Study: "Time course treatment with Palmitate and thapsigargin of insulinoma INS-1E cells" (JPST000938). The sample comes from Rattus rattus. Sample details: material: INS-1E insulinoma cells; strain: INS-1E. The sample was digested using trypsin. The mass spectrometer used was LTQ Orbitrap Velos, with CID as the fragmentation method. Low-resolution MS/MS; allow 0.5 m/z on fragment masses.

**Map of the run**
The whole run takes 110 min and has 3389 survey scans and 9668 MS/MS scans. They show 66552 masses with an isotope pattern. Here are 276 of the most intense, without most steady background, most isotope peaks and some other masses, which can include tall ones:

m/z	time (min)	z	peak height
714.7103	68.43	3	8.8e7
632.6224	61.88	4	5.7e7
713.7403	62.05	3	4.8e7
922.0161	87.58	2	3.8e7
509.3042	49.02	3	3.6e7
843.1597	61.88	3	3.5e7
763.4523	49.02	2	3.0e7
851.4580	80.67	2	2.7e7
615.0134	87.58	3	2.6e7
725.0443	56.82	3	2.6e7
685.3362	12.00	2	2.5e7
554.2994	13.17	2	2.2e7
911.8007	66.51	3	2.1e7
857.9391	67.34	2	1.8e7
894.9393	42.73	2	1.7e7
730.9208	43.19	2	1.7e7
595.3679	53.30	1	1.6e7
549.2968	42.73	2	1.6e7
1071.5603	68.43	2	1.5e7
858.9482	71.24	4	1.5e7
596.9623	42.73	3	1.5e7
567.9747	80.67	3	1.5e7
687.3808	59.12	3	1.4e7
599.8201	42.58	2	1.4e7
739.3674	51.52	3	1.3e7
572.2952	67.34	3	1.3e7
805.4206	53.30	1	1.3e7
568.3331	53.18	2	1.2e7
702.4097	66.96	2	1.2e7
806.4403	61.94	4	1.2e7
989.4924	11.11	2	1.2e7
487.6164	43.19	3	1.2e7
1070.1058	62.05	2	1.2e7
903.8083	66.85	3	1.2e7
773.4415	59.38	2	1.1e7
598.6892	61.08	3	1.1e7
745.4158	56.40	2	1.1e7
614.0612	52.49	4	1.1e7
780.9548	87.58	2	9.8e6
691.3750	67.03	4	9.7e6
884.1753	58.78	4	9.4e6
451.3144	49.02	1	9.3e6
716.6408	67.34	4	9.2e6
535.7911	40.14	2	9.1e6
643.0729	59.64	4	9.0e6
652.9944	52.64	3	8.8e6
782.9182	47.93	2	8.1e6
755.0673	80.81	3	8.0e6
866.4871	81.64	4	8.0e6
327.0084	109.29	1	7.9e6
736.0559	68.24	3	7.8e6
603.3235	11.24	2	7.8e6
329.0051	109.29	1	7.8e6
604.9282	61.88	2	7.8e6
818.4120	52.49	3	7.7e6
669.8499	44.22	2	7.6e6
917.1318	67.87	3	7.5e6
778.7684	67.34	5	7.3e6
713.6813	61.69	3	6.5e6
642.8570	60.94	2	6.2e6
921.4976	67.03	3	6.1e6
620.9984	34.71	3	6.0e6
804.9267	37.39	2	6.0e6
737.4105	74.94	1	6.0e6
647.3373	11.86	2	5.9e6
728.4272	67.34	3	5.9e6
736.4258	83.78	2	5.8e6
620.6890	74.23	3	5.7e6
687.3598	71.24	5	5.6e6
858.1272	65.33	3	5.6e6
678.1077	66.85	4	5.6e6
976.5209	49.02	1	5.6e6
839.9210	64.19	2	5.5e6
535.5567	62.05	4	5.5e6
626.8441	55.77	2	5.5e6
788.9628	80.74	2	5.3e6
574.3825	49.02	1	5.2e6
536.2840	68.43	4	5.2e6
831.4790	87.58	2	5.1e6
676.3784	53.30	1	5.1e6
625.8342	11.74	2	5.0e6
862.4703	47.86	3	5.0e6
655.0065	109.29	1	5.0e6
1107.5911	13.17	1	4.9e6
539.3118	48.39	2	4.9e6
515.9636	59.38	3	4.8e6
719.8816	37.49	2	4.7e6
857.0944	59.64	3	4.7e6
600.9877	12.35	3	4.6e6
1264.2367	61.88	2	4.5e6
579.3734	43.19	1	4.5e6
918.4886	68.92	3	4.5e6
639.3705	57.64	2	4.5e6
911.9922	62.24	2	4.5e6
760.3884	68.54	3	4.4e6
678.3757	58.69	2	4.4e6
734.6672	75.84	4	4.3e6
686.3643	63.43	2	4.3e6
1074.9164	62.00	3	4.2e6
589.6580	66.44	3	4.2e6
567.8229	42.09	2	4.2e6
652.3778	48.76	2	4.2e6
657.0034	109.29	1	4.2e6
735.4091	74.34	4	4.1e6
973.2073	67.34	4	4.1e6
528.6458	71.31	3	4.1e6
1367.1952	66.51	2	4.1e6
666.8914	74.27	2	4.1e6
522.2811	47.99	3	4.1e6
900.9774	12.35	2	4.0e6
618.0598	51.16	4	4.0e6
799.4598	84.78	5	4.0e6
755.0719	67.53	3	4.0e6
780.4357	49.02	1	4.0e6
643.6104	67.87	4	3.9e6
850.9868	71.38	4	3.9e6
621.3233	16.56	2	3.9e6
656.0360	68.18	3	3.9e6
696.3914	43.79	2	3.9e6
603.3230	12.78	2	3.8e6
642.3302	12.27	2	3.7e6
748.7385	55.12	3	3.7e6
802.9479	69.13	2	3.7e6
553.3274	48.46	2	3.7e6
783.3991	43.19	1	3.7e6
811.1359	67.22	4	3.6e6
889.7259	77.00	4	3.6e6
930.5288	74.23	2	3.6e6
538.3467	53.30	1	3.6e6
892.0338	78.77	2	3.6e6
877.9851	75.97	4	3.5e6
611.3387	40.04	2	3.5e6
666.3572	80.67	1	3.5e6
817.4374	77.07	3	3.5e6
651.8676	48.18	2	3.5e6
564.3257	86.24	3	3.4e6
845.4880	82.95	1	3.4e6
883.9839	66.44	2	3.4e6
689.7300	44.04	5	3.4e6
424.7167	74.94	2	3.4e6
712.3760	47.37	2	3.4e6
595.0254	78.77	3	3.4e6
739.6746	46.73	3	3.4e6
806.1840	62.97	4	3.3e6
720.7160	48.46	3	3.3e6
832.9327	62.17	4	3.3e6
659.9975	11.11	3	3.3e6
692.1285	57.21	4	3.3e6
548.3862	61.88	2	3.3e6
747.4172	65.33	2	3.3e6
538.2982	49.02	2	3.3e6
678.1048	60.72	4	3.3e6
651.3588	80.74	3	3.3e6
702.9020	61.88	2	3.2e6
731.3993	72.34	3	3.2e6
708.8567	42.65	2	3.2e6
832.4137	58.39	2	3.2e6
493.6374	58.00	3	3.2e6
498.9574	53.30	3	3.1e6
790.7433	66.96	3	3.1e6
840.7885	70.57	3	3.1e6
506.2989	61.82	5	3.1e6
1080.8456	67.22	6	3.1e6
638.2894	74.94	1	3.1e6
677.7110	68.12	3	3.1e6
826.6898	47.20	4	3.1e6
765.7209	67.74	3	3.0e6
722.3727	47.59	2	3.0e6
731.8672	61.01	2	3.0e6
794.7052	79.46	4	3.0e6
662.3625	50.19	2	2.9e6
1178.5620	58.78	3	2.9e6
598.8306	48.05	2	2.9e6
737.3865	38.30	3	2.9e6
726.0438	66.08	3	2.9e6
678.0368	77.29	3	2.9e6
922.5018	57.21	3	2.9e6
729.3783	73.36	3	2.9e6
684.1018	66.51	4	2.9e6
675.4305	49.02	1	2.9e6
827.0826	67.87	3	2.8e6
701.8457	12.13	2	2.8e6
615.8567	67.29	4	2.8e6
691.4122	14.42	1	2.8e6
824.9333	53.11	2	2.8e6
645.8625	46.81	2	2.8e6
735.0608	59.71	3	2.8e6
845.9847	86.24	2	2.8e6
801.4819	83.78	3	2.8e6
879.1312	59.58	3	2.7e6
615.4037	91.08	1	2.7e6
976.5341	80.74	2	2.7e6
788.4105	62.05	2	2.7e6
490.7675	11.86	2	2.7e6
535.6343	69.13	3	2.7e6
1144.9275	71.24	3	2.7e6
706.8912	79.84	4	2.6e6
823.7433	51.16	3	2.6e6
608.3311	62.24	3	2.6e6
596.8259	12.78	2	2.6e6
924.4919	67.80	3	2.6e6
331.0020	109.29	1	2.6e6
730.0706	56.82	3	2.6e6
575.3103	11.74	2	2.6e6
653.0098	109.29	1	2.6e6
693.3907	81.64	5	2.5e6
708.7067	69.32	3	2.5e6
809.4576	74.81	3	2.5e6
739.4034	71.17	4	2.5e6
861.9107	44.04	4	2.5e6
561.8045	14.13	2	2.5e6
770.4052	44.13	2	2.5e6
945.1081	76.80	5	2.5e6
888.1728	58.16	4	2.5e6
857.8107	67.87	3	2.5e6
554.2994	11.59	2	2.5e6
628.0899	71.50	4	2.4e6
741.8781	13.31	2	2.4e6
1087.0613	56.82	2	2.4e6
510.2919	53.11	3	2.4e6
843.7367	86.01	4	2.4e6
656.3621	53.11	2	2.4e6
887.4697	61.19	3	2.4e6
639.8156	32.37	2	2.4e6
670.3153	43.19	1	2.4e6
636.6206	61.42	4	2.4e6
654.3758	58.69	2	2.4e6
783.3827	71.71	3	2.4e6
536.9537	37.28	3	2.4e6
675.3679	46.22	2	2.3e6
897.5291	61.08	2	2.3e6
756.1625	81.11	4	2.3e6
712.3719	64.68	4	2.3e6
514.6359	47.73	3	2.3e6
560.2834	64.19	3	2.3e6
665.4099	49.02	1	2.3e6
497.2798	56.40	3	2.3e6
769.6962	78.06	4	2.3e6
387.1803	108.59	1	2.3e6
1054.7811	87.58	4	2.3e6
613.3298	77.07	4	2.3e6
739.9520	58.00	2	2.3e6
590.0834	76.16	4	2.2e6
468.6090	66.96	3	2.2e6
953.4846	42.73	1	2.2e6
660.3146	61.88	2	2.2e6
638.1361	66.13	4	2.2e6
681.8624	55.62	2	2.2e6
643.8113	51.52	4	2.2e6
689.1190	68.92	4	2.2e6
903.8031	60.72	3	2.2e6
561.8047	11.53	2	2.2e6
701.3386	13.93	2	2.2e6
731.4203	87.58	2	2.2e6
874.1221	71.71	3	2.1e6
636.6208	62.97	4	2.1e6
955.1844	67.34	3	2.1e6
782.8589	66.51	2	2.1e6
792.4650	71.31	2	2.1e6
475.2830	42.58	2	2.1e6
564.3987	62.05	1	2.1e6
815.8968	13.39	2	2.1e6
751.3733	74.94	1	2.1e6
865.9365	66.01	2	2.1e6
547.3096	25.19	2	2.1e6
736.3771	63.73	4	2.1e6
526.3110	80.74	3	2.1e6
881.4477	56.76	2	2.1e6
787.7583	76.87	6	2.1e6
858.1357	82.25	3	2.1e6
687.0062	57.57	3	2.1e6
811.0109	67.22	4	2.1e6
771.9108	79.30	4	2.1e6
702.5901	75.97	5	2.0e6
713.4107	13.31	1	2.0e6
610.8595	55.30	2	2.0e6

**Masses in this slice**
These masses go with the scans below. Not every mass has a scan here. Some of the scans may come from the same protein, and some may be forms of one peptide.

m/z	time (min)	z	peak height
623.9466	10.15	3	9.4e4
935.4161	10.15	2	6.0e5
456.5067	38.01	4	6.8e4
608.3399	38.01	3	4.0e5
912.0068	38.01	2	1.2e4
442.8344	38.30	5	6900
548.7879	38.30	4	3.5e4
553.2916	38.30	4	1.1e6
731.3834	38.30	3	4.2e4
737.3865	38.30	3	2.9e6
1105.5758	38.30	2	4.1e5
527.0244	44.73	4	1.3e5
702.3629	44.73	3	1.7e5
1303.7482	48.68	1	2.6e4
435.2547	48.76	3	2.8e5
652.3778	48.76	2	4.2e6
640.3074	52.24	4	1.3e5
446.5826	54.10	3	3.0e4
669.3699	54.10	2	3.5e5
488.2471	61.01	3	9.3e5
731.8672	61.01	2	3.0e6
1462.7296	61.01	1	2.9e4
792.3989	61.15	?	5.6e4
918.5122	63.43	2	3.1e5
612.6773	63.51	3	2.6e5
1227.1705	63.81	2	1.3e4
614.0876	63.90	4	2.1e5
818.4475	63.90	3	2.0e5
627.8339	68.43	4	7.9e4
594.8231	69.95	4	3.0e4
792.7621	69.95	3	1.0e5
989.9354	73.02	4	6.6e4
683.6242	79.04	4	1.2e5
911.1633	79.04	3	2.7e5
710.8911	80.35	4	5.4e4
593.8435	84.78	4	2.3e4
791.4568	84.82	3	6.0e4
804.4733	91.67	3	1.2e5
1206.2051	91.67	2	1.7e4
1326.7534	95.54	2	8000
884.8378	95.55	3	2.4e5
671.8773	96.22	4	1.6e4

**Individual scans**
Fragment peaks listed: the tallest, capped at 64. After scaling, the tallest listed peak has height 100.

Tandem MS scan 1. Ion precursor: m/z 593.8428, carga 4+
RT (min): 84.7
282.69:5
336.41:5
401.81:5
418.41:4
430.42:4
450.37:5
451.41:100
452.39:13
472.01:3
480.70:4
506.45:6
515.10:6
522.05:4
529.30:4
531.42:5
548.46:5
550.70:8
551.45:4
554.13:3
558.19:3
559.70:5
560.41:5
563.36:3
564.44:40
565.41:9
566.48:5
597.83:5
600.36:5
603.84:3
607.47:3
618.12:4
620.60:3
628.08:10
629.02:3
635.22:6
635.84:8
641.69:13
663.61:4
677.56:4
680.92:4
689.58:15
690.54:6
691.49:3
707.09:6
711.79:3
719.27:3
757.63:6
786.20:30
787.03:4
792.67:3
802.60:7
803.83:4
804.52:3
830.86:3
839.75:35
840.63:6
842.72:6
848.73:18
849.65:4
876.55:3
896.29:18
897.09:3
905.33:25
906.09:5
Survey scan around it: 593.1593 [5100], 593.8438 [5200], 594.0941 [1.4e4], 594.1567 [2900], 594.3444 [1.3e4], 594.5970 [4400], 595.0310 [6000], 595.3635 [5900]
Top hit: (+304.21)-LLSAIGTSAIM(+15.99)DSDLLK(+304.21)
Est. probability: 99%
From: [histone H3]-lysine(4) N-methyltransferase (Setd1a, A0A0G2K6T6, Rattus norvegicus)
Fragment assignments: {"b1": 418.41, "y1": 451.41, "y1 13C": 452.39, "b2": 531.42, "y2": 564.44, "y2 13C": 565.41, "y8²⁺": 628.08, "y3": 677.56, "b4": 689.58, "b4 13C": 690.54, "y12²⁺": 786.20, "y4": 792.67, "b5": 802.60, "b14-H2O²⁺": 839.75, "b14²⁺": 848.73, "b15-H2O²⁺": 896.29, "b15²⁺": 905.33}

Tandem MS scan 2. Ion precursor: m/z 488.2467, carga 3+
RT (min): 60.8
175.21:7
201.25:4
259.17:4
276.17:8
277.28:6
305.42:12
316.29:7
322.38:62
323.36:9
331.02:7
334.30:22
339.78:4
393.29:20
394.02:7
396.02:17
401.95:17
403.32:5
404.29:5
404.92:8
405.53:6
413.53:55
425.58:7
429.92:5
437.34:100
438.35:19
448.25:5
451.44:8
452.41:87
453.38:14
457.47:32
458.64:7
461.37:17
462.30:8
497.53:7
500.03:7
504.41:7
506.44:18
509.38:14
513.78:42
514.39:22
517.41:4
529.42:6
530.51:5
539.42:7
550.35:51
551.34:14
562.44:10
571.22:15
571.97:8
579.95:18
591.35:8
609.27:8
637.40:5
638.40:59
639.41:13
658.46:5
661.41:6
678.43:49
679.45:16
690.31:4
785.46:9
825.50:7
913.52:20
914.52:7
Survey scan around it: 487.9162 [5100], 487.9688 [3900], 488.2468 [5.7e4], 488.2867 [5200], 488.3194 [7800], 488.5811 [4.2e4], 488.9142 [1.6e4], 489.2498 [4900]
Top hit: (+304.21)-FGEM(+15.99)QLDFR
Est. probability: 99%
From: dolichyl-diphosphooligosaccharide--protein glycotransferase (Stt3b, A0ABK0L9F4, Rattus norvegicus)
Fragment assignments: {"y1": 175.21, "y2": 322.38, "y5²⁺": 339.78, "b4²⁺": 393.29, "y6²⁺": 413.53, "y3": 437.34, "y3 13C": 438.35, "b5-H2O²⁺": 448.25, "b1": 452.41, "b1 13C": 453.38, "b5²⁺": 457.47, "y8²⁺": 506.44, "b2": 509.38, "b6²⁺": 513.78, "y4": 550.35, "y4 13C": 551.34, "b7-H2O²⁺": 562.44, "b7²⁺": 571.22, "b3": 638.40, "b3 13C": 639.41, "y5-NH3": 661.41, "y5": 678.43, "y5 13C": 679.45, "b4": 785.46, "y6": 825.50, "b5": 913.52, "b5 13C": 914.52}

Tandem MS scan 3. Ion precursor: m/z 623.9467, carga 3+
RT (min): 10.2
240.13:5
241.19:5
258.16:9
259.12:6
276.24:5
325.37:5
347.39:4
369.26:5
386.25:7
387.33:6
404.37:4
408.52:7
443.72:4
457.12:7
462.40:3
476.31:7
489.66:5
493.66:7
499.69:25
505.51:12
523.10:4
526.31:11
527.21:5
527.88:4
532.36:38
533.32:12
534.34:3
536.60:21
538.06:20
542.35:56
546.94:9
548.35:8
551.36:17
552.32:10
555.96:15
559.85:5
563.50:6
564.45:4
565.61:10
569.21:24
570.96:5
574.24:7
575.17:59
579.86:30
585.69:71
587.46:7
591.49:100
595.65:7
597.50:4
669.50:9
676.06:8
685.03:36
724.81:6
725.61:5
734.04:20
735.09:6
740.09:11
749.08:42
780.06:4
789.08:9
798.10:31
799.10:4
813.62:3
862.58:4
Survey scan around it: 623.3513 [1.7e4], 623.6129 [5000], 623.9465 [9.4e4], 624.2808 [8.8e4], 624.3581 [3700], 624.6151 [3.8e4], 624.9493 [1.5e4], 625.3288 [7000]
Top hit: (+304.21)-SRTPS(+79.97)ASHEEQQE
Est. probability: 60%
Other candidates: (+304.21)-SRTPSAS(+79.97)HEEQQE (confidence 20%); (+304.21)-SRT(+79.97)PSASHEEQQE (confidence 15%)
Localization is not certain.
From: Small glutamine rich tetratricopeptide repeat co-chaperone alpha (Sgta, A0A8I6A276, Rattus norvegicus)
Fragment assignments (top candidate): {"y2": 276.24, "b11³⁺": 532.36, "b7²⁺": 536.60, "b12-H3PO4³⁺": 542.35, "b2": 548.35, "b8-H3PO4²⁺": 555.96, "b12³⁺": 575.17, "prec-H3PO4³⁺": 591.49, "b9²⁺": 669.50, "b10-H3PO4²⁺": 685.03, "b10²⁺": 734.04, "y12²⁺": 740.09, "b11-H3PO4²⁺": 749.08, "b11-H2O²⁺": 789.08, "b11²⁺": 798.10}

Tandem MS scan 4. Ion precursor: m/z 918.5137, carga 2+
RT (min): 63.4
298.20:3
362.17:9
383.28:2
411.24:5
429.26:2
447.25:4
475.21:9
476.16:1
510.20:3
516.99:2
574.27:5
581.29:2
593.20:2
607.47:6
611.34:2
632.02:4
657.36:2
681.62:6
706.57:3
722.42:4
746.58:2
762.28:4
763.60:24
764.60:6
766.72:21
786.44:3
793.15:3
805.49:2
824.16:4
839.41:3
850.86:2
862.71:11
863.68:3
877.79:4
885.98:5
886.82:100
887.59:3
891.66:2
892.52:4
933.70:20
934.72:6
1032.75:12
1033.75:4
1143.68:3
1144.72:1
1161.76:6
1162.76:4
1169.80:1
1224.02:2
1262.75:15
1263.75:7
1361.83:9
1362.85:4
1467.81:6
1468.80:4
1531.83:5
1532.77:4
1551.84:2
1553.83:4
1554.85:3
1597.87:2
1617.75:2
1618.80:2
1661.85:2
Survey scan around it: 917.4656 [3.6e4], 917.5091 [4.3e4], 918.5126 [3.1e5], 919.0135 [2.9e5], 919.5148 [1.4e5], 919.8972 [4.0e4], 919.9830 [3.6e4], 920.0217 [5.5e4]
Top hit: (+42.01)-M(+15.99)DGIVTEVAVGVK(+304.21)R
Est. probability: 99%
From: Polypyrimidine tract-binding protein 2 (Ptbp2, Q66H20, Rattus norvegicus)
Fragment assignments: {"b3": 362.17, "a4": 447.25, "b4": 475.21, "b4 13C": 476.16, "b5": 574.27, "y2": 607.47, "y9²⁺": 632.02, "b6-H2O": 657.36, "y10²⁺": 681.62, "y3": 706.57, "y4": 763.60, "y4 13C": 764.60, "y12²⁺": 766.72, "b7-H2O": 786.44, "y13²⁺": 824.16, "y5": 862.71, "y5 13C": 863.68, "y6": 933.70, "y6 13C": 934.72, "y7": 1032.75, "y7 13C": 1033.75, "y8-H2O": 1143.68, "y8": 1161.76, "y8 13C": 1162.76, "y9": 1262.75, "y9 13C": 1263.75, "y10": 1361.83, "y10 13C": 1362.85, "b13": 1661.85}

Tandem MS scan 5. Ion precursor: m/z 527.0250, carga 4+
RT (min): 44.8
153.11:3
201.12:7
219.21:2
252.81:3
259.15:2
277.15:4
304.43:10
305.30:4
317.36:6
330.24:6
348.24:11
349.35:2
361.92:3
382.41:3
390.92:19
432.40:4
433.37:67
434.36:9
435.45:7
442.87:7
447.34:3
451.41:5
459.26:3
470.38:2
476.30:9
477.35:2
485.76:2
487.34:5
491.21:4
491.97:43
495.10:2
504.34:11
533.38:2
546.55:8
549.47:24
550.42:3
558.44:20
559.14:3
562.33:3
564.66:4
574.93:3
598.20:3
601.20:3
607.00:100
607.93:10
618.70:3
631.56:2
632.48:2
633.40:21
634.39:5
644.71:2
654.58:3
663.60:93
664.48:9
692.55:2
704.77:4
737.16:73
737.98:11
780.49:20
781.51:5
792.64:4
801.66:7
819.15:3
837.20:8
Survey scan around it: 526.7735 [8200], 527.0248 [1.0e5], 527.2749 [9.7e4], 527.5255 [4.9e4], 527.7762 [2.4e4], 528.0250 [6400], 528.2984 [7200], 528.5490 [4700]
Top hit: (+304.21)-QAEM(+15.99)LDDLM(+15.99)DK(+304.21)R
Est. probability: 99%
From: Adenylate kinase 2, mitochondrial (Ak2, P29410, Rattus norvegicus)
Fragment assignments: {"y2²⁺": 304.43, "b4²⁺": 390.92, "b1": 433.37, "b1 13C": 434.36, "a2": 476.30, "b2-NH3": 487.34, "y9³⁺ or y5²⁺": 491.97, "b2": 504.34, "y6²⁺": 549.47, "y11³⁺": 558.44, "y7²⁺": 607.00, "b3": 633.40, "b3 13C": 634.39, "y8²⁺": 663.60, "y9²⁺": 737.16, "b4": 780.49, "b4 13C": 781.51, "y11²⁺": 837.20}

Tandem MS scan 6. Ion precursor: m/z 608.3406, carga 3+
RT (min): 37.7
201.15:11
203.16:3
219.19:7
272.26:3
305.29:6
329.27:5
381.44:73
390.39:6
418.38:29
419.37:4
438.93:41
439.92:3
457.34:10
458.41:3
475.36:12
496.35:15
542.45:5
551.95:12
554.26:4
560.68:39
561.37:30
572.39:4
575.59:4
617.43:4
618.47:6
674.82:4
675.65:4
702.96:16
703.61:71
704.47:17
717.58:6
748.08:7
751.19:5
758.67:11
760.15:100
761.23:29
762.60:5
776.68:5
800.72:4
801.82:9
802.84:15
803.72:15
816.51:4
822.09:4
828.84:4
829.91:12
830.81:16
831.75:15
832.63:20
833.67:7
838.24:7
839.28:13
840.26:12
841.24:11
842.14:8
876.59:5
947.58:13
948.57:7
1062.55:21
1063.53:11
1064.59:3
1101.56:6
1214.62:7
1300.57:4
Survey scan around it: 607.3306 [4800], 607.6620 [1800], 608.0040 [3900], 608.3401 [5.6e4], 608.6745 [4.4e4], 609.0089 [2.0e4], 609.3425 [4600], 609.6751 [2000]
Top hit: (+304.21)-IGIDEDDK(+304.21)GPR
Est. probability: 99%
From: Bromodomain-containing protein 2 (Brd2, Q6MGA9, Rattus norvegicus)
Fragment assignments: {"y2": 272.26, "y3": 329.27, "y4²⁺": 381.44, "a1": 390.39, "b1": 418.38, "b1 13C": 419.37, "y5²⁺": 438.93, "b2-H2O": 457.34, "b2-H2O 13C": 458.41, "b2": 475.36, "y6²⁺": 496.35, "y7-H2O²⁺": 551.95, "y7²⁺ or a3": 560.68, "y8²⁺": 618.47, "y9²⁺": 674.82, "y10²⁺ or b4": 703.61, "b8²⁺": 748.08, "b9²⁺": 776.68, "b5": 832.63, "b5 13C": 833.67, "y5": 876.59, "b6": 947.58, "b6 13C": 948.57, "b7": 1062.55, "b7 13C": 1063.53}

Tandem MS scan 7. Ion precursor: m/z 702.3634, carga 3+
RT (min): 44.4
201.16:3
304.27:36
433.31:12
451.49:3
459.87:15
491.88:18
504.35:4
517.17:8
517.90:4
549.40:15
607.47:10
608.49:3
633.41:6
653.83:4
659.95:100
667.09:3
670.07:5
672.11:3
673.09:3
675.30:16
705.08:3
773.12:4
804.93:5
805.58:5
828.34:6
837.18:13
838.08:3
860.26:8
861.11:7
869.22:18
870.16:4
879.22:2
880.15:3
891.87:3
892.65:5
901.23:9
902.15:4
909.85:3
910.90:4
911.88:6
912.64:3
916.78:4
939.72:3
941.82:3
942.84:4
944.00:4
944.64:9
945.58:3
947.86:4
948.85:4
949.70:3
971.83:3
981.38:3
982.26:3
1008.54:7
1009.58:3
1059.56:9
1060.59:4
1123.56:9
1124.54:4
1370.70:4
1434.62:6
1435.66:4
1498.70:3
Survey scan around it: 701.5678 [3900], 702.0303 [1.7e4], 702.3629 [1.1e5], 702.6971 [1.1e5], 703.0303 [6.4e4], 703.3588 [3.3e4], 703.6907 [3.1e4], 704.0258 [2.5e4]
The same neutral mass as scan 5, at another charge and at about the same time. Recurring here: scan 5's b1, b2, b3, y2²⁺, y6²⁺ and y11²⁺.
Top hit: (+304.21)-QAEM(+15.99)LDDLM(+15.99)DK(+304.21)R
Est. probability: 98%
From: Adenylate kinase 2, mitochondrial (Ak2, P29410, Rattus norvegicus)
Fragment assignments: {"y2²⁺": 304.27, "b1": 433.31, "y5²⁺ or y9³⁺": 491.88, "b2": 504.35, "y6²⁺": 549.40, "y2": 607.47, "y2 13C": 608.49, "b3": 633.41, "y11²⁺": 837.18, "b6": 1008.54, "b6 13C": 1009.58, "b7": 1123.56, "b7 13C": 1124.54, "b10": 1498.70}

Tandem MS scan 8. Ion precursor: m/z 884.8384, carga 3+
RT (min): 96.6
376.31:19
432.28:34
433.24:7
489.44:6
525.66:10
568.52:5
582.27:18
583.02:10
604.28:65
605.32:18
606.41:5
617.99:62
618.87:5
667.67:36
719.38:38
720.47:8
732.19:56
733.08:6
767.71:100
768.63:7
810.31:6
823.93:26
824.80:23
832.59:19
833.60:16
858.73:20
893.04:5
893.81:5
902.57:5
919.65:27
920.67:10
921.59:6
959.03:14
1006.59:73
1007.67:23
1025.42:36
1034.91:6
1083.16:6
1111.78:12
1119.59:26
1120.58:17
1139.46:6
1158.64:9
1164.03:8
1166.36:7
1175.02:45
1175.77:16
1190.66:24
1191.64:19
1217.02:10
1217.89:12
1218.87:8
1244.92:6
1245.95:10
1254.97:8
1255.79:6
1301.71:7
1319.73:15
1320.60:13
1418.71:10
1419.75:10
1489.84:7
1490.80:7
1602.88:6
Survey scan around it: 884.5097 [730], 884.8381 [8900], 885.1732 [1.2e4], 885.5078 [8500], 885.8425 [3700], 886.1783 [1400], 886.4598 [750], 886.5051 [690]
Top hit: (+304.21)-AIEK(+304.21)LAVEALSSLDGDLSGR
Est. probability: 99%
From: Creatine kinase B-type (Ckb, P07335, Rattus norvegicus)
Fragment assignments: {"b1": 376.31, "y4": 432.28, "y4 13C": 433.24, "b2": 489.44, "y6": 604.28, "y6 13C": 605.32, "b6²⁺": 617.99, "b7²⁺": 667.67, "y7": 719.38, "y7 13C": 720.47, "b8²⁺": 732.19, "b9²⁺": 767.71, "b10²⁺": 823.93, "y8": 832.59, "b11-H2O²⁺": 858.73, "y9": 919.65, "y9 13C": 920.67, "y10": 1006.59, "y10 13C": 1007.67, "b14²⁺": 1025.42, "y11": 1119.59, "y11 13C": 1120.58, "y19²⁺": 1139.46, "b17-H2O²⁺": 1158.64, "y12": 1190.66, "y12 13C": 1191.64, "b6-NH3": 1217.89, "b6-NH3 13C": 1218.87, "y13-H2O": 1301.71, "y13": 1319.73, "y13 13C": 1320.60, "y14": 1418.71, "y14 13C": 1419.75, "y15": 1489.84, "y15 13C": 1490.80, "y16": 1602.88}

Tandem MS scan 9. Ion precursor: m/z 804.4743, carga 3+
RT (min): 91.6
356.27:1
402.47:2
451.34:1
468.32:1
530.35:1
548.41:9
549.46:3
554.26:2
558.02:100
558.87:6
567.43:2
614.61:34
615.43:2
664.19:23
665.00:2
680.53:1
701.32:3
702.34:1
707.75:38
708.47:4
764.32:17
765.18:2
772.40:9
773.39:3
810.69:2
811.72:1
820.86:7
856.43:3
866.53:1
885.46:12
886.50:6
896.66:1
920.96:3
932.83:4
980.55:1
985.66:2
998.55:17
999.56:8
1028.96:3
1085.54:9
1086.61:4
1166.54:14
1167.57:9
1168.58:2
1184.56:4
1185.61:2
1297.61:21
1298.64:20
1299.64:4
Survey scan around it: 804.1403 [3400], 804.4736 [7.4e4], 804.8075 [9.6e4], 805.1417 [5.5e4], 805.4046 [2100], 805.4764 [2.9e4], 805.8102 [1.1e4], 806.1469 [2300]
Top hit: (+42.01)-AELSEEALLSVLPTIRVPK(+304.21)
Est. probability: 99%
From: Ubiquitin carboxyl-terminal hydrolase (Usp5, A6ILL7, Rattus norvegicus)
Fragment assignments: {"y4²⁺": 402.47, "y1": 451.34, "y2": 548.41, "y2 13C": 549.46, "y7²⁺": 558.02, "y8²⁺": 614.61, "y9²⁺": 664.19, "b6": 701.32, "b6 13C": 702.34, "y10²⁺": 707.75, "y11²⁺": 764.32, "b7": 772.40, "b7 13C": 773.39, "y12²⁺": 820.86, "y13²⁺": 856.43, "b8": 885.46, "b8 13C": 886.50, "y14²⁺": 920.96, "b17²⁺": 932.83, "b9": 998.55, "b9 13C": 999.56, "y16²⁺": 1028.96, "b10": 1085.54, "b10 13C": 1086.61, "b11-H2O": 1166.54, "b11-H2O 13C": 1167.57, "b11": 1184.56, "b11 13C": 1185.61, "b12": 1297.61, "b12 13C": 1298.64}

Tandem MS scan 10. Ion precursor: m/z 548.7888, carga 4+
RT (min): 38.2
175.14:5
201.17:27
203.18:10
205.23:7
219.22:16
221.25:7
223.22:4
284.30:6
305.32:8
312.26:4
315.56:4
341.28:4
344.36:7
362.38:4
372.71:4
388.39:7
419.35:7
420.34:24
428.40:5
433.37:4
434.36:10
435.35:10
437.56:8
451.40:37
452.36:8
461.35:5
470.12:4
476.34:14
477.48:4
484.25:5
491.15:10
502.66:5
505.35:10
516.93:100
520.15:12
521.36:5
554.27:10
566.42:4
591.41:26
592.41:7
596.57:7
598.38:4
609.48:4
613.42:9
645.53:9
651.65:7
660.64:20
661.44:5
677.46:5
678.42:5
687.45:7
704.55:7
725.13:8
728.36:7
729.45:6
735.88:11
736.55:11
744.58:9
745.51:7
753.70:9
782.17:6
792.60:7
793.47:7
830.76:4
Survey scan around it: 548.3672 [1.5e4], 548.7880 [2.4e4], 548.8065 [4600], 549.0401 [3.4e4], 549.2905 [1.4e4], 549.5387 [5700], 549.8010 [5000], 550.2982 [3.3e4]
Top hit: unassigned

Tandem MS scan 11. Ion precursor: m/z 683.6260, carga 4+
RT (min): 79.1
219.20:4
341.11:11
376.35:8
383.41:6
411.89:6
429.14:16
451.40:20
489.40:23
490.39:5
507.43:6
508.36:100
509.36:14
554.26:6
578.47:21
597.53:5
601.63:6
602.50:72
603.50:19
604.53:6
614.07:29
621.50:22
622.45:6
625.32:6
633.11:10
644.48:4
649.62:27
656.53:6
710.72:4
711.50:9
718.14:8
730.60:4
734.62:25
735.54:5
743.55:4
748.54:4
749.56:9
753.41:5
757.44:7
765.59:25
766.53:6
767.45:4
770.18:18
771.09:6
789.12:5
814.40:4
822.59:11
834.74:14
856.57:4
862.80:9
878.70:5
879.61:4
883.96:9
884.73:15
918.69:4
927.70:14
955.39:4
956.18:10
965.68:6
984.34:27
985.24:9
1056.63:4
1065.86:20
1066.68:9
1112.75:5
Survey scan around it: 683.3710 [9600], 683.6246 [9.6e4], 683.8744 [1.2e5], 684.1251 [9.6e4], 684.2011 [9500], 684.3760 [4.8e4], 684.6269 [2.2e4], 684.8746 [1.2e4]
Top hit: (+304.21)-ALIYGGEM(+15.99)AAAVAEVSEQLGK(+304.21)
Est. probability: 99%
From: Long-chain fatty acid transport protein 1 (Slc27a1, P97849, Rattus norvegicus)
Fragment assignments: {"b1": 376.35, "y1": 451.40, "b2": 489.40, "y2": 508.36, "y2 13C": 509.36, "b8²⁺": 578.47, "y8²⁺": 597.53, "b3": 602.50, "b9²⁺": 614.07, "y3": 621.50, "y3 13C": 622.45, "y9²⁺": 633.11, "b10²⁺": 649.62, "y11²⁺": 718.14, "b12²⁺": 734.62, "y4": 749.56, "y12²⁺": 753.41, "b4": 765.59, "b4 13C": 766.53, "b13²⁺": 770.18, "y13²⁺": 789.12, "b5": 822.59, "b14²⁺": 834.74, "y14²⁺": 862.80, "y5": 878.70, "b15²⁺": 883.96, "b16²⁺": 927.70, "y6": 965.68, "y17²⁺": 984.34, "y18²⁺": 1065.86, "b19²⁺": 1112.75}

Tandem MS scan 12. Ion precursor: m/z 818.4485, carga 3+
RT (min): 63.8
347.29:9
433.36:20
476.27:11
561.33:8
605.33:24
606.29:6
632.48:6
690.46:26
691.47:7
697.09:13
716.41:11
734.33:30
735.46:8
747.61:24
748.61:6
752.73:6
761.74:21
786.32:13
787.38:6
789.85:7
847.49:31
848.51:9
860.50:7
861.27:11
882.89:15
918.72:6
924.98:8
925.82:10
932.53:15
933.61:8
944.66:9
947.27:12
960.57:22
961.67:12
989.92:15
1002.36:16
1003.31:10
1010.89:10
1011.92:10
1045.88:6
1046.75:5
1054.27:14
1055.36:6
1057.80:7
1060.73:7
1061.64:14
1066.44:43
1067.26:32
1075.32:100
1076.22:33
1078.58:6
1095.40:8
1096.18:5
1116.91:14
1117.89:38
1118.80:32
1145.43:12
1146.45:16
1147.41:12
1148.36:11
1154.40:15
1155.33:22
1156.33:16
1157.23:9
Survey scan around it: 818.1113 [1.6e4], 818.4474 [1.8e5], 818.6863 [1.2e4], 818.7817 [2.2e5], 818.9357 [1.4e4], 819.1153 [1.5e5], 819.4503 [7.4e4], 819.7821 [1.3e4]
Top hit: (+304.21)-QQEIEEK(+304.21)LIEEETAR
Est. probability: 99%
From: Arginine and glutamate-rich protein 1 (Arglu1, Q5BJT0, Rattus norvegicus)
Fragment assignments: {"y3": 347.29, "b1": 433.36, "y4": 476.27, "b2": 561.33, "y5": 605.33, "y5 13C": 606.29, "b3": 690.46, "b3 13C": 691.47, "y9²⁺": 697.09, "y6-H2O": 716.41, "y6": 734.33, "y6 13C": 735.46, "b7²⁺": 747.61, "y10²⁺": 761.74, "y7": 847.49, "y7 13C": 848.51, "b9²⁺": 860.50, "y12²⁺": 882.89, "b10²⁺": 924.98, "b5": 932.53, "b5 13C": 933.61, "y13²⁺": 947.27, "y8": 960.57, "y8 13C": 961.67, "b11²⁺": 989.92, "b12²⁺": 1054.27, "b6": 1061.64}

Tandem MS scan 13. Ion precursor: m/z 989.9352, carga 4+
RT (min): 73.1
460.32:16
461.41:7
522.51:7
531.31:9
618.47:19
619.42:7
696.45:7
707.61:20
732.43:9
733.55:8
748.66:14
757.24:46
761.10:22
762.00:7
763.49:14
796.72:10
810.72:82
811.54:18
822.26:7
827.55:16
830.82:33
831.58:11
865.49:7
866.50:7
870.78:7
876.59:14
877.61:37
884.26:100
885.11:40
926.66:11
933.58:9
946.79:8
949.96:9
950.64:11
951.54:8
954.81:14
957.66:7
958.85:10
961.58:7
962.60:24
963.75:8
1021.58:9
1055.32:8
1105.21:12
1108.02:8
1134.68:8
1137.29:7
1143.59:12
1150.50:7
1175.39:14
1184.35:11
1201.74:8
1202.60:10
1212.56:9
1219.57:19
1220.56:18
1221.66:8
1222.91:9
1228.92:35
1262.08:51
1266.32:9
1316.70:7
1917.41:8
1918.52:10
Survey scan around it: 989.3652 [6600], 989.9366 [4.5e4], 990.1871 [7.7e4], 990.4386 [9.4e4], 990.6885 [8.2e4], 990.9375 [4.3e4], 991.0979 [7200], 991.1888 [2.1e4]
Top hit: unidentified

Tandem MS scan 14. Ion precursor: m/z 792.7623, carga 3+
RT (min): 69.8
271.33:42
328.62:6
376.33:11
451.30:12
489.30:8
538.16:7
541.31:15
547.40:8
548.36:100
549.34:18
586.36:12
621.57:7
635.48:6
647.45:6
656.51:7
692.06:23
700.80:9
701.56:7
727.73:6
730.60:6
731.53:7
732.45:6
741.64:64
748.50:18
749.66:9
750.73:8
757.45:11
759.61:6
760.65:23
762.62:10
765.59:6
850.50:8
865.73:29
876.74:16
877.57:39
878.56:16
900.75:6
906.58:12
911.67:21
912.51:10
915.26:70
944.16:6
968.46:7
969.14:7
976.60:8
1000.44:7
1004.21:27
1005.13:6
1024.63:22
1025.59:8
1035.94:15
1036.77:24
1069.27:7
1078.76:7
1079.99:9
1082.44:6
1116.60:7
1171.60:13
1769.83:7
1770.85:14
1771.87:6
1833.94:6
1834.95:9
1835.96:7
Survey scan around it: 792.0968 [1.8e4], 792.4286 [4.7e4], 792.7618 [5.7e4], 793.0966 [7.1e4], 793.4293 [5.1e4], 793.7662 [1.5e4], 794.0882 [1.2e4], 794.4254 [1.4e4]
Top hit: (+304.21)-VC(+57.02)ALYIM(+15.99)AGTVDDVPK(+304.21)
Est. probability: 99%
From: Malectin (Mlec, Q5FVQ4, Rattus norvegicus)
Fragment assignments: {"a1": 376.33, "y1": 451.30, "y2": 548.36, "y2 13C": 549.34, "b7²⁺": 586.36, "b3": 635.48, "y3": 647.45, "b10-H2O²⁺": 692.06, "b10²⁺": 700.80, "b4-H2O": 730.60, "b11-H2O²⁺": 741.64, "b4": 748.50, "b4 13C": 749.66, "y4": 762.62, "b13²⁺": 865.73, "y5": 877.57, "y5 13C": 878.56, "b5": 911.67, "b5 13C": 912.51, "b14²⁺": 915.26, "y6": 976.60, "b6": 1024.63, "b6 13C": 1025.59, "y8-H2O": 1116.60, "b7": 1171.60}

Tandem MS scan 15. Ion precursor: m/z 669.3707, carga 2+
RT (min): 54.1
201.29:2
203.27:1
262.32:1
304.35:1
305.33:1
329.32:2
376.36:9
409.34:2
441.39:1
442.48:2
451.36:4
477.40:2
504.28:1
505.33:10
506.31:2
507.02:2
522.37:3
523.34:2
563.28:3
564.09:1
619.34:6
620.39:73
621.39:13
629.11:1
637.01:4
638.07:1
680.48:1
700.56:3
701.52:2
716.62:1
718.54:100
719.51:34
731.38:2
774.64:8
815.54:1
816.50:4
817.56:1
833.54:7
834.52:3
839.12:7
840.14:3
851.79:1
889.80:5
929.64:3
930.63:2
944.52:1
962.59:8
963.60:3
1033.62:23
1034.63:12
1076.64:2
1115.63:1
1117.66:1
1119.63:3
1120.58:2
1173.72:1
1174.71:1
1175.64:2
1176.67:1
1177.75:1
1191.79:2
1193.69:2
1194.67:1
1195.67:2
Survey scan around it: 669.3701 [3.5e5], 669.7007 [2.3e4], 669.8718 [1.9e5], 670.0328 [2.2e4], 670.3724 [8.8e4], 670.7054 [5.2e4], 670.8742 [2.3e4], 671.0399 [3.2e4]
Top hit: (+304.21)-AEDPVLFSR
Est. probability: 99%
From: Receptor-type tyrosine-protein phosphatase-like N (Ptprn, Q63259, Rattus norvegicus)
Fragment assignments: {"b1": 376.36, "b2": 505.33, "b2 13C": 506.31, "y4": 522.37, "b3": 620.39, "y6-H2O": 700.56, "y6": 718.54, "y6 13C": 719.51, "y7": 833.54, "y7 13C": 834.52, "b6": 929.64, "b6 13C": 930.63, "y8": 962.59, "y8 13C": 963.60, "b7": 1076.64}

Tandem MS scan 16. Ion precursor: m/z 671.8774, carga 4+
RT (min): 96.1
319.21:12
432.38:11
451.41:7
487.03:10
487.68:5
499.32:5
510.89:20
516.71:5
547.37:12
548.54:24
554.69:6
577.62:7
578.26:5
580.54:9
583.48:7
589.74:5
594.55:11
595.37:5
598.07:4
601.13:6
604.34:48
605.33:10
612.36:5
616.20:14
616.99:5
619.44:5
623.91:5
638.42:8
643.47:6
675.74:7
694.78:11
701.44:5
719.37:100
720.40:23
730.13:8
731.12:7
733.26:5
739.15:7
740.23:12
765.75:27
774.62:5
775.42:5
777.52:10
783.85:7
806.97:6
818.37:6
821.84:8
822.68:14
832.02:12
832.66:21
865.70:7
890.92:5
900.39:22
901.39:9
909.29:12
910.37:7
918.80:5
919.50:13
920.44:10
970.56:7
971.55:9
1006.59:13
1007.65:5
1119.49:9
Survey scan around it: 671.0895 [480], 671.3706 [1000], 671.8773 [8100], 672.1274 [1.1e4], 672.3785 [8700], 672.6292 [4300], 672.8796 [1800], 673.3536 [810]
Top hit: unassigned

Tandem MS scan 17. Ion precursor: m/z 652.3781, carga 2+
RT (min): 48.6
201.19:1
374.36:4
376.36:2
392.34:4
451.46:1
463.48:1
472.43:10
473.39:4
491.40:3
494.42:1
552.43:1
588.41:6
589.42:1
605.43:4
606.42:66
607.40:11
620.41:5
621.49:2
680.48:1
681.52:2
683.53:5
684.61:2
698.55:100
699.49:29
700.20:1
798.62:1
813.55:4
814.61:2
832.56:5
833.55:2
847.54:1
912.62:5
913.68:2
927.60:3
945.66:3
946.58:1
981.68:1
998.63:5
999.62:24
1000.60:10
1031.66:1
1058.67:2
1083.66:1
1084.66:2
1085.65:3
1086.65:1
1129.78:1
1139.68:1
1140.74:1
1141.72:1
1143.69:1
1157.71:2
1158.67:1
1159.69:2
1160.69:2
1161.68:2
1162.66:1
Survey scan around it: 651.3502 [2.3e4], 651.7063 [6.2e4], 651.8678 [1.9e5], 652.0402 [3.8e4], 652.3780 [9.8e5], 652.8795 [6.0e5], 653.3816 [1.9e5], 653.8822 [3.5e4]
Top hit: (+304.21)-SVDPEIIAR
Est. probability: 99%
From: ATP-dependent zinc metalloprotease YME1L1 (Yme1l1, Q925S8, Rattus norvegicus)
Fragment assignments: {"b1": 392.34, "y4": 472.43, "b2": 491.40, "b3-H2O": 588.41, "b3-H2O 13C": 589.42, "b3": 606.42, "b3 13C": 607.40, "y6-NH3": 681.52, "y6": 698.55, "y6 13C": 699.49, "y7": 813.55, "b5": 832.56, "b5 13C": 833.55, "y8": 912.62, "y8 13C": 913.68, "b6-H2O": 927.60, "b6": 945.66, "b6 13C": 946.58, "b8": 1129.78}

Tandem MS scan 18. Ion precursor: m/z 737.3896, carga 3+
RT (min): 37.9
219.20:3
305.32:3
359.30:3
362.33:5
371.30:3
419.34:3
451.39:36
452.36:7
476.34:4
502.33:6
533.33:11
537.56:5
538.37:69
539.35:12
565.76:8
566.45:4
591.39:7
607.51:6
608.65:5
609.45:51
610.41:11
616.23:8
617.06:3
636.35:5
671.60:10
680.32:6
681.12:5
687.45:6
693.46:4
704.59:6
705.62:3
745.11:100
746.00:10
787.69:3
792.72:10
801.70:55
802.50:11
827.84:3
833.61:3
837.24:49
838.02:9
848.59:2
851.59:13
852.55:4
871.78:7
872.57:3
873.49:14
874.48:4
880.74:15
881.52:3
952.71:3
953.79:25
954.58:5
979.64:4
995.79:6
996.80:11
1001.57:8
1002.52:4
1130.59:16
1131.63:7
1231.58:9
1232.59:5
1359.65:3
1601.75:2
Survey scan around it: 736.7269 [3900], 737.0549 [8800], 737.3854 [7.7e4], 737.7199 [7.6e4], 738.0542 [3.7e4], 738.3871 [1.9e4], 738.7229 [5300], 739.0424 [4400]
Top hit: (+304.21)-GGGGPGGEQETQELASK(+304.21)
Est. probability: 99%
From: Transcriptional regulator protein Pur-beta (Purb, Q68A21, Rattus norvegicus)
Fragment assignments: {"y3²⁺": 305.32, "b1": 362.33, "b2": 419.34, "y1": 451.39, "y1 13C": 452.36, "b3": 476.34, "b4": 533.33, "y2": 538.37, "y2 13C": 539.35, "b10²⁺": 565.76, "y3-H2O": 591.39, "b11-H2O²⁺": 607.51, "y3": 609.45, "y3 13C": 610.41, "b12-H2O²⁺": 671.60, "b12²⁺": 680.32, "b6": 687.45, "y4-H2O": 704.59, "y4-H2O 13C": 705.62, "b13²⁺": 745.11, "b14-H2O²⁺": 792.72, "b14²⁺": 801.70, "y5-H2O": 833.61, "b15²⁺": 837.24, "y5": 851.59, "y5 13C": 852.55, "b8": 873.49, "b8 13C": 874.48, "b16²⁺": 880.74, "y6": 979.64, "b9": 1001.57, "b9 13C": 1002.52, "b10": 1130.59, "b10 13C": 1131.63, "b11": 1231.58, "b11 13C": 1232.59, "b12": 1359.65, "b14": 1601.75}

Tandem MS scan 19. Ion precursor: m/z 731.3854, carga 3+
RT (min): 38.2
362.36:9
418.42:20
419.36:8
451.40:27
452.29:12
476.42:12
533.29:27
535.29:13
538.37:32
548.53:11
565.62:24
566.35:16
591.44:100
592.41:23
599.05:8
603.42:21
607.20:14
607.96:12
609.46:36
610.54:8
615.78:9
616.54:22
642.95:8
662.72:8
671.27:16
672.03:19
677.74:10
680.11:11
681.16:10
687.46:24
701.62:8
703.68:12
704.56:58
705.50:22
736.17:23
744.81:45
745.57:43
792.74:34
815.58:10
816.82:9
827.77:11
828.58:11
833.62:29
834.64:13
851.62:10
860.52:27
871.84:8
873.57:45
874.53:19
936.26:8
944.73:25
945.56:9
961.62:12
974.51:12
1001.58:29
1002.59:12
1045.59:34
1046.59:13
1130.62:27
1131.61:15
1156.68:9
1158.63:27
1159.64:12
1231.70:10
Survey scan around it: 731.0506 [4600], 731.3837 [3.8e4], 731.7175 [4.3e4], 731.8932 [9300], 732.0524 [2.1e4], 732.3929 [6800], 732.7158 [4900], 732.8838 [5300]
Against scan 18, the neutral mass is about 18.01 Da lighter. Recurring here: scan 18's b6, b8, b9, b10, b11, y1, y2 and y3. Moved by the same mass, divided by the ion's charge: that scan's b13²⁺ to 736.17, b14²⁺ to 792.74, y5 to 833.62, y6 to 961.62.
Top hit: (+304.21)-GGGGPGGEQETQE(-18.01)LASK(+304.21)
Est. probability: 65%
Other candidates: (+304.21)-GGGGPGGEQET(-18.01)QELASK(+304.21) (confidence 20%)
Localization is not certain.
From: Transcriptional regulator protein Pur-beta (Purb, Q68A21, Rattus norvegicus), if the peptide is right
Fragment assignments (top candidate): {"b1": 362.36, "y1": 451.40, "b3": 476.42, "b4": 533.29, "y2": 538.37, "y3-H2O": 591.44, "y3": 609.46, "y3 13C": 610.54, "b11²⁺": 616.54, "b6": 687.46, "y4-H2O": 704.56, "b13²⁺": 736.17, "b14²⁺": 792.74, "y5-H2O": 815.58, "y5": 833.62, "y5 13C": 834.64, "b8": 873.57, "b8 13C": 874.53, "y6": 961.62, "b9": 1001.58, "b9 13C": 1002.59, "b10": 1130.62, "b10 13C": 1131.61, "b11": 1231.70}

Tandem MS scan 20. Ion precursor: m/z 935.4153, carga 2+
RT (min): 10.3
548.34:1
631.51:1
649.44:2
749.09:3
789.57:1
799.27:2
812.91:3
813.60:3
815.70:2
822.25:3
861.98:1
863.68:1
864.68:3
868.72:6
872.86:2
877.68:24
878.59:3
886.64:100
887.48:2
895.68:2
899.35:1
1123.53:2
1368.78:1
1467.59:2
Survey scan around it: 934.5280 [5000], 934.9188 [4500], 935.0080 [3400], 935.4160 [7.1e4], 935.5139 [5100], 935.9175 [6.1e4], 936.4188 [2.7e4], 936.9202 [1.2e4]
Top hit: (+304.21)-SRTPSAS(+79.97)HEEQQE
Est. probability: 55%
Other candidates: (+304.21)-SRTPS(+79.97)ASHEEQQE (confidence 35%)
Localization is not certain.
From: Small glutamine rich tetratricopeptide repeat co-chaperone alpha (Sgta, A0A8I6A276, Rattus norvegicus)
Fragment assignments (top candidate): {"b11-H3PO4²⁺": 749.09, "y6": 799.27, "b12-H3PO4²⁺": 812.91, "prec-H3PO4²⁺": 886.64, "y10-H3PO4": 1123.53, "b10-H3PO4": 1368.78}

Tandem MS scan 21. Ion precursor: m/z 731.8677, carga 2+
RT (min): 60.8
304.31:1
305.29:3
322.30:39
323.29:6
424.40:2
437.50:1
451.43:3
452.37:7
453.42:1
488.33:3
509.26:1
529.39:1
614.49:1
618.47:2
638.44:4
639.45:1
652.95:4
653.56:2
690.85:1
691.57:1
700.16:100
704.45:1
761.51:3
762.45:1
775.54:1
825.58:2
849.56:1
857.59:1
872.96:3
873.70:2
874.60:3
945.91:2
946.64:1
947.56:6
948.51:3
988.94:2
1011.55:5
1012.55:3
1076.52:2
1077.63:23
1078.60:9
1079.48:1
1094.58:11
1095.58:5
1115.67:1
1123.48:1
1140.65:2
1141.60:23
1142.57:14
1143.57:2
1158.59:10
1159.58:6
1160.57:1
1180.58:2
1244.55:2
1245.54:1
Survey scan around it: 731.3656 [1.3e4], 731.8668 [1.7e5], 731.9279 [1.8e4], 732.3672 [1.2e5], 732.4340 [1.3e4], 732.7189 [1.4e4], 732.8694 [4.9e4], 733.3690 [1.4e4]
Same neutral mass as scan 2, at another charge and at about the same time. Shared peaks include scan 2's b1, b3, y2 and y6.
Top hit: (+304.21)-FGEM(+15.99)QLDFR
Est. probability: 99%
From: dolichyl-diphosphooligosaccharide--protein glycotransferase (Stt3b, A0ABK0L9F4, Rattus norvegicus)
Fragment assignments: {"y2-NH3": 305.29, "y2": 322.30, "a1": 424.40, "b1": 452.37, "b1 13C": 453.42, "b3": 638.44, "b3 13C": 639.45, "y6": 825.58, "y8": 1011.55, "y8 13C": 1012.55, "b7": 1141.60, "b7 13C": 1142.57}

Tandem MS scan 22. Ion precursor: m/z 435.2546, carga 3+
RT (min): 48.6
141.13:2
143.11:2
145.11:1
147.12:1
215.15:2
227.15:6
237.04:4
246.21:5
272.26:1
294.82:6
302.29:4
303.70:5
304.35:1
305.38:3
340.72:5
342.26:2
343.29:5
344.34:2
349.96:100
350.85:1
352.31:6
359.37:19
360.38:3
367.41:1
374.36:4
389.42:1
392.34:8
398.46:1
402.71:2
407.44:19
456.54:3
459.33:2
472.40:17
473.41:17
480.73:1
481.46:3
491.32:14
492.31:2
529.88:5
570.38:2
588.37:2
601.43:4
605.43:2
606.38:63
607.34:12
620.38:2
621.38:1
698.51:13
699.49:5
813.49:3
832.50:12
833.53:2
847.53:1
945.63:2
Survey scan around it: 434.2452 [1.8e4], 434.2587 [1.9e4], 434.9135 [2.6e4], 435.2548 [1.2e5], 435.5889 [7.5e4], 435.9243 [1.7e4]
The same neutral mass as scan 17, at another charge and at about the same time. The peaks in common include scan 17's b1, b2, b3, b5, y4, y6 and y7.
Top hit: (+304.21)-SVDPEIIAR
Est. probability: 99%
From: ATP-dependent zinc metalloprotease YME1L1 (Yme1l1, Q925S8, Rattus norvegicus)
Fragment assignments: {"y2": 246.21, "y3-NH3": 342.26, "b4-H2O²⁺": 343.29, "y6²⁺": 349.96, "b4²⁺": 352.31, "y3": 359.37, "y3 13C": 360.38, "b1": 392.34, "y7²⁺": 407.44, "y4": 472.40, "b2-H2O or b6²⁺": 473.41, "b2": 491.32, "b2 13C": 492.31, "b7²⁺": 529.88, "b3-H2O": 588.37, "y5": 601.43, "b3": 606.38, "b3 13C": 607.34, "y6": 698.51, "y6 13C": 699.49, "y7": 813.49, "b5": 832.50, "b5 13C": 833.53}

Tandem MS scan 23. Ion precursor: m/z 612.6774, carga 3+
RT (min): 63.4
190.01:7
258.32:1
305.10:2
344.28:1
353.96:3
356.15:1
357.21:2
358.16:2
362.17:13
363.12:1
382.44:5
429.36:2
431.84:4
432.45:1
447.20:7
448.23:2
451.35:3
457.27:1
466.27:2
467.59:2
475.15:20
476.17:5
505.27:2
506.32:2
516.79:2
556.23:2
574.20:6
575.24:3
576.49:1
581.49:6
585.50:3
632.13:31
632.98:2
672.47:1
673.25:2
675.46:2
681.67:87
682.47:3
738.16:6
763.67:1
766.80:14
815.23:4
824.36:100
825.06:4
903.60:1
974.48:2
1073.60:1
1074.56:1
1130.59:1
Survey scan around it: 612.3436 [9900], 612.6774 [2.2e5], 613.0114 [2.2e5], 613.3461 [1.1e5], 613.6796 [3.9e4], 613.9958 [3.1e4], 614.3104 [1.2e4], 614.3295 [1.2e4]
The same neutral mass as scan 4, in a different charge state and at about the same time. Shared peaks include that scan's b3, b4, b5, y9²⁺, y10²⁺, y12²⁺ and y13²⁺.
Top hit: (+42.01)-M(+15.99)DGIVTEVAVGVK(+304.21)R
Est. probability: 99%
From: Polypyrimidine tract-binding protein 2 (Ptbp2, Q66H20, Rattus norvegicus)
Fragment assignments: {"b1": 190.01, "b2": 305.10, "y3²⁺": 353.96, "b3": 362.17, "b3 13C": 363.12, "y5²⁺": 431.84, "a4": 447.20, "b4": 475.15, "b4 13C": 476.17, "y7²⁺": 516.79, "b5": 574.20, "b5 13C": 575.24, "y8²⁺": 581.49, "y9²⁺": 632.13, "b6": 675.46, "y10²⁺": 681.67, "y11²⁺": 738.16, "y12²⁺": 766.80, "y13²⁺": 824.36}

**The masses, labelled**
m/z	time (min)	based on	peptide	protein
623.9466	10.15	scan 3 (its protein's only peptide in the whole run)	(+304.21)-SRTPS(+79.97)ASHEEQQE (site uncertain)	Sgta (rests on one peptide)
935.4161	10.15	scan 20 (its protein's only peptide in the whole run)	(+304.21)-SRTPSAS(+79.97)HEEQQE (site uncertain)	Sgta (rests on one peptide)
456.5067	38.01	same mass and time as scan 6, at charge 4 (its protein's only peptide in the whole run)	(+304.21)-IGIDEDDK(+304.21)GPR	Brd2 (rests on one peptide)
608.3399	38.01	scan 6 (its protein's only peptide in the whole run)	(+304.21)-IGIDEDDK(+304.21)GPR	Brd2 (rests on one peptide)
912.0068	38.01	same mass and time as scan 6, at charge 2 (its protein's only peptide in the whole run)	(+304.21)-IGIDEDDK(+304.21)GPR	Brd2 (rests on one peptide)
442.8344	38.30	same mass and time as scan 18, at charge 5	(+304.21)-GGGGPGGEQETQELASK(+304.21)	Purb
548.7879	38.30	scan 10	unknown	-
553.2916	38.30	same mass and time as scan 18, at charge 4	(+304.21)-GGGGPGGEQETQELASK(+304.21)	Purb
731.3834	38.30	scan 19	(+304.21)-GGGGPGGEQETQE(-18.01)LASK(+304.21) (uncertain)	Purb, if the peptide is right
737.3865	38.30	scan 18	(+304.21)-GGGGPGGEQETQELASK(+304.21)	Purb
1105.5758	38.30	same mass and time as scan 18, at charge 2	(+304.21)-GGGGPGGEQETQELASK(+304.21)	Purb
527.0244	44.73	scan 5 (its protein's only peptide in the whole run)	(+304.21)-QAEM(+15.99)LDDLM(+15.99)DK(+304.21)R	Ak2 (rests on one peptide)
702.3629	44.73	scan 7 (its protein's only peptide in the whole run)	(+304.21)-QAEM(+15.99)LDDLM(+15.99)DK(+304.21)R	Ak2 (rests on one peptide)
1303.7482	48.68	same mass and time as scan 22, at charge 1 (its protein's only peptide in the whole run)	(+304.21)-SVDPEIIAR	Yme1l1 (rests on one peptide)
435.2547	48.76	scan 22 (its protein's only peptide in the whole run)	(+304.21)-SVDPEIIAR	Yme1l1 (rests on one peptide)
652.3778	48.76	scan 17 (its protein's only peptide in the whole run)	(+304.21)-SVDPEIIAR	Yme1l1 (rests on one peptide)
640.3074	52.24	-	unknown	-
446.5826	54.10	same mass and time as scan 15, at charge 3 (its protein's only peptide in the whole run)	(+304.21)-AEDPVLFSR	Ptprn (rests on one peptide)
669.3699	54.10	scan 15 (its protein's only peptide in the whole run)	(+304.21)-AEDPVLFSR	Ptprn (rests on one peptide)
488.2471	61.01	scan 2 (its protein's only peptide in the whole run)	(+304.21)-FGEM(+15.99)QLDFR	Stt3b (rests on one peptide)
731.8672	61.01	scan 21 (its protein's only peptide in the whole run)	(+304.21)-FGEM(+15.99)QLDFR	Stt3b (rests on one peptide)
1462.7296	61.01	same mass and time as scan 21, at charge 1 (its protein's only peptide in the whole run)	(+304.21)-FGEM(+15.99)QLDFR	Stt3b (rests on one peptide)
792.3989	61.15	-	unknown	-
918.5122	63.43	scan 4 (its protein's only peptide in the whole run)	(+42.01)-M(+15.99)DGIVTEVAVGVK(+304.21)R	Ptbp2 (rests on one peptide)
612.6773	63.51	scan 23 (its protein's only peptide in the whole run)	(+42.01)-M(+15.99)DGIVTEVAVGVK(+304.21)R	Ptbp2 (rests on one peptide)
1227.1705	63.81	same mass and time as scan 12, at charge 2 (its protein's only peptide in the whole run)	(+304.21)-QQEIEEK(+304.21)LIEEETAR	Arglu1 (rests on one peptide)
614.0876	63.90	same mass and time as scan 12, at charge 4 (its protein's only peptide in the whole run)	(+304.21)-QQEIEEK(+304.21)LIEEETAR	Arglu1 (rests on one peptide)
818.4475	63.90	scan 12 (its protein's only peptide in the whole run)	(+304.21)-QQEIEEK(+304.21)LIEEETAR	Arglu1 (rests on one peptide)
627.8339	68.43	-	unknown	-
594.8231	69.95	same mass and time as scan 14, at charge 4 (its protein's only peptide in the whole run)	(+304.21)-VC(+57.02)ALYIM(+15.99)AGTVDDVPK(+304.21)	Mlec (rests on one peptide)
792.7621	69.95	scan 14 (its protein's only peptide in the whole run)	(+304.21)-VC(+57.02)ALYIM(+15.99)AGTVDDVPK(+304.21)	Mlec (rests on one peptide)
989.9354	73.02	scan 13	unknown	-
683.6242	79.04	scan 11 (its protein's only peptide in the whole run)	(+304.21)-ALIYGGEM(+15.99)AAAVAEVSEQLGK(+304.21)	Slc27a1 (rests on one peptide)
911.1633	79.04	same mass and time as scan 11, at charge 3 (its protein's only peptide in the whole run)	(+304.21)-ALIYGGEM(+15.99)AAAVAEVSEQLGK(+304.21)	Slc27a1 (rests on one peptide)
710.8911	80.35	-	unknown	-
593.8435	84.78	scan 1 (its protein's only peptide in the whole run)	(+304.21)-LLSAIGTSAIM(+15.99)DSDLLK(+304.21)	Setd1a (rests on one peptide)
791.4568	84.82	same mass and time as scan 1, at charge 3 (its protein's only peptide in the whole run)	(+304.21)-LLSAIGTSAIM(+15.99)DSDLLK(+304.21)	Setd1a (rests on one peptide)
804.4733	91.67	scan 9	(+42.01)-AELSEEALLSVLPTIRVPK(+304.21)	Usp5
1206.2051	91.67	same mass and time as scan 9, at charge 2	(+42.01)-AELSEEALLSVLPTIRVPK(+304.21)	Usp5
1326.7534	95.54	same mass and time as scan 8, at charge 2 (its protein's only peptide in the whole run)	(+304.21)-AIEK(+304.21)LAVEALSSLDGDLSGR	Ckb (rests on one peptide)
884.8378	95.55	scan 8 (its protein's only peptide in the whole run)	(+304.21)-AIEK(+304.21)LAVEALSSLDGDLSGR	Ckb (rests on one peptide)
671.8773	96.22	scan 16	unknown	-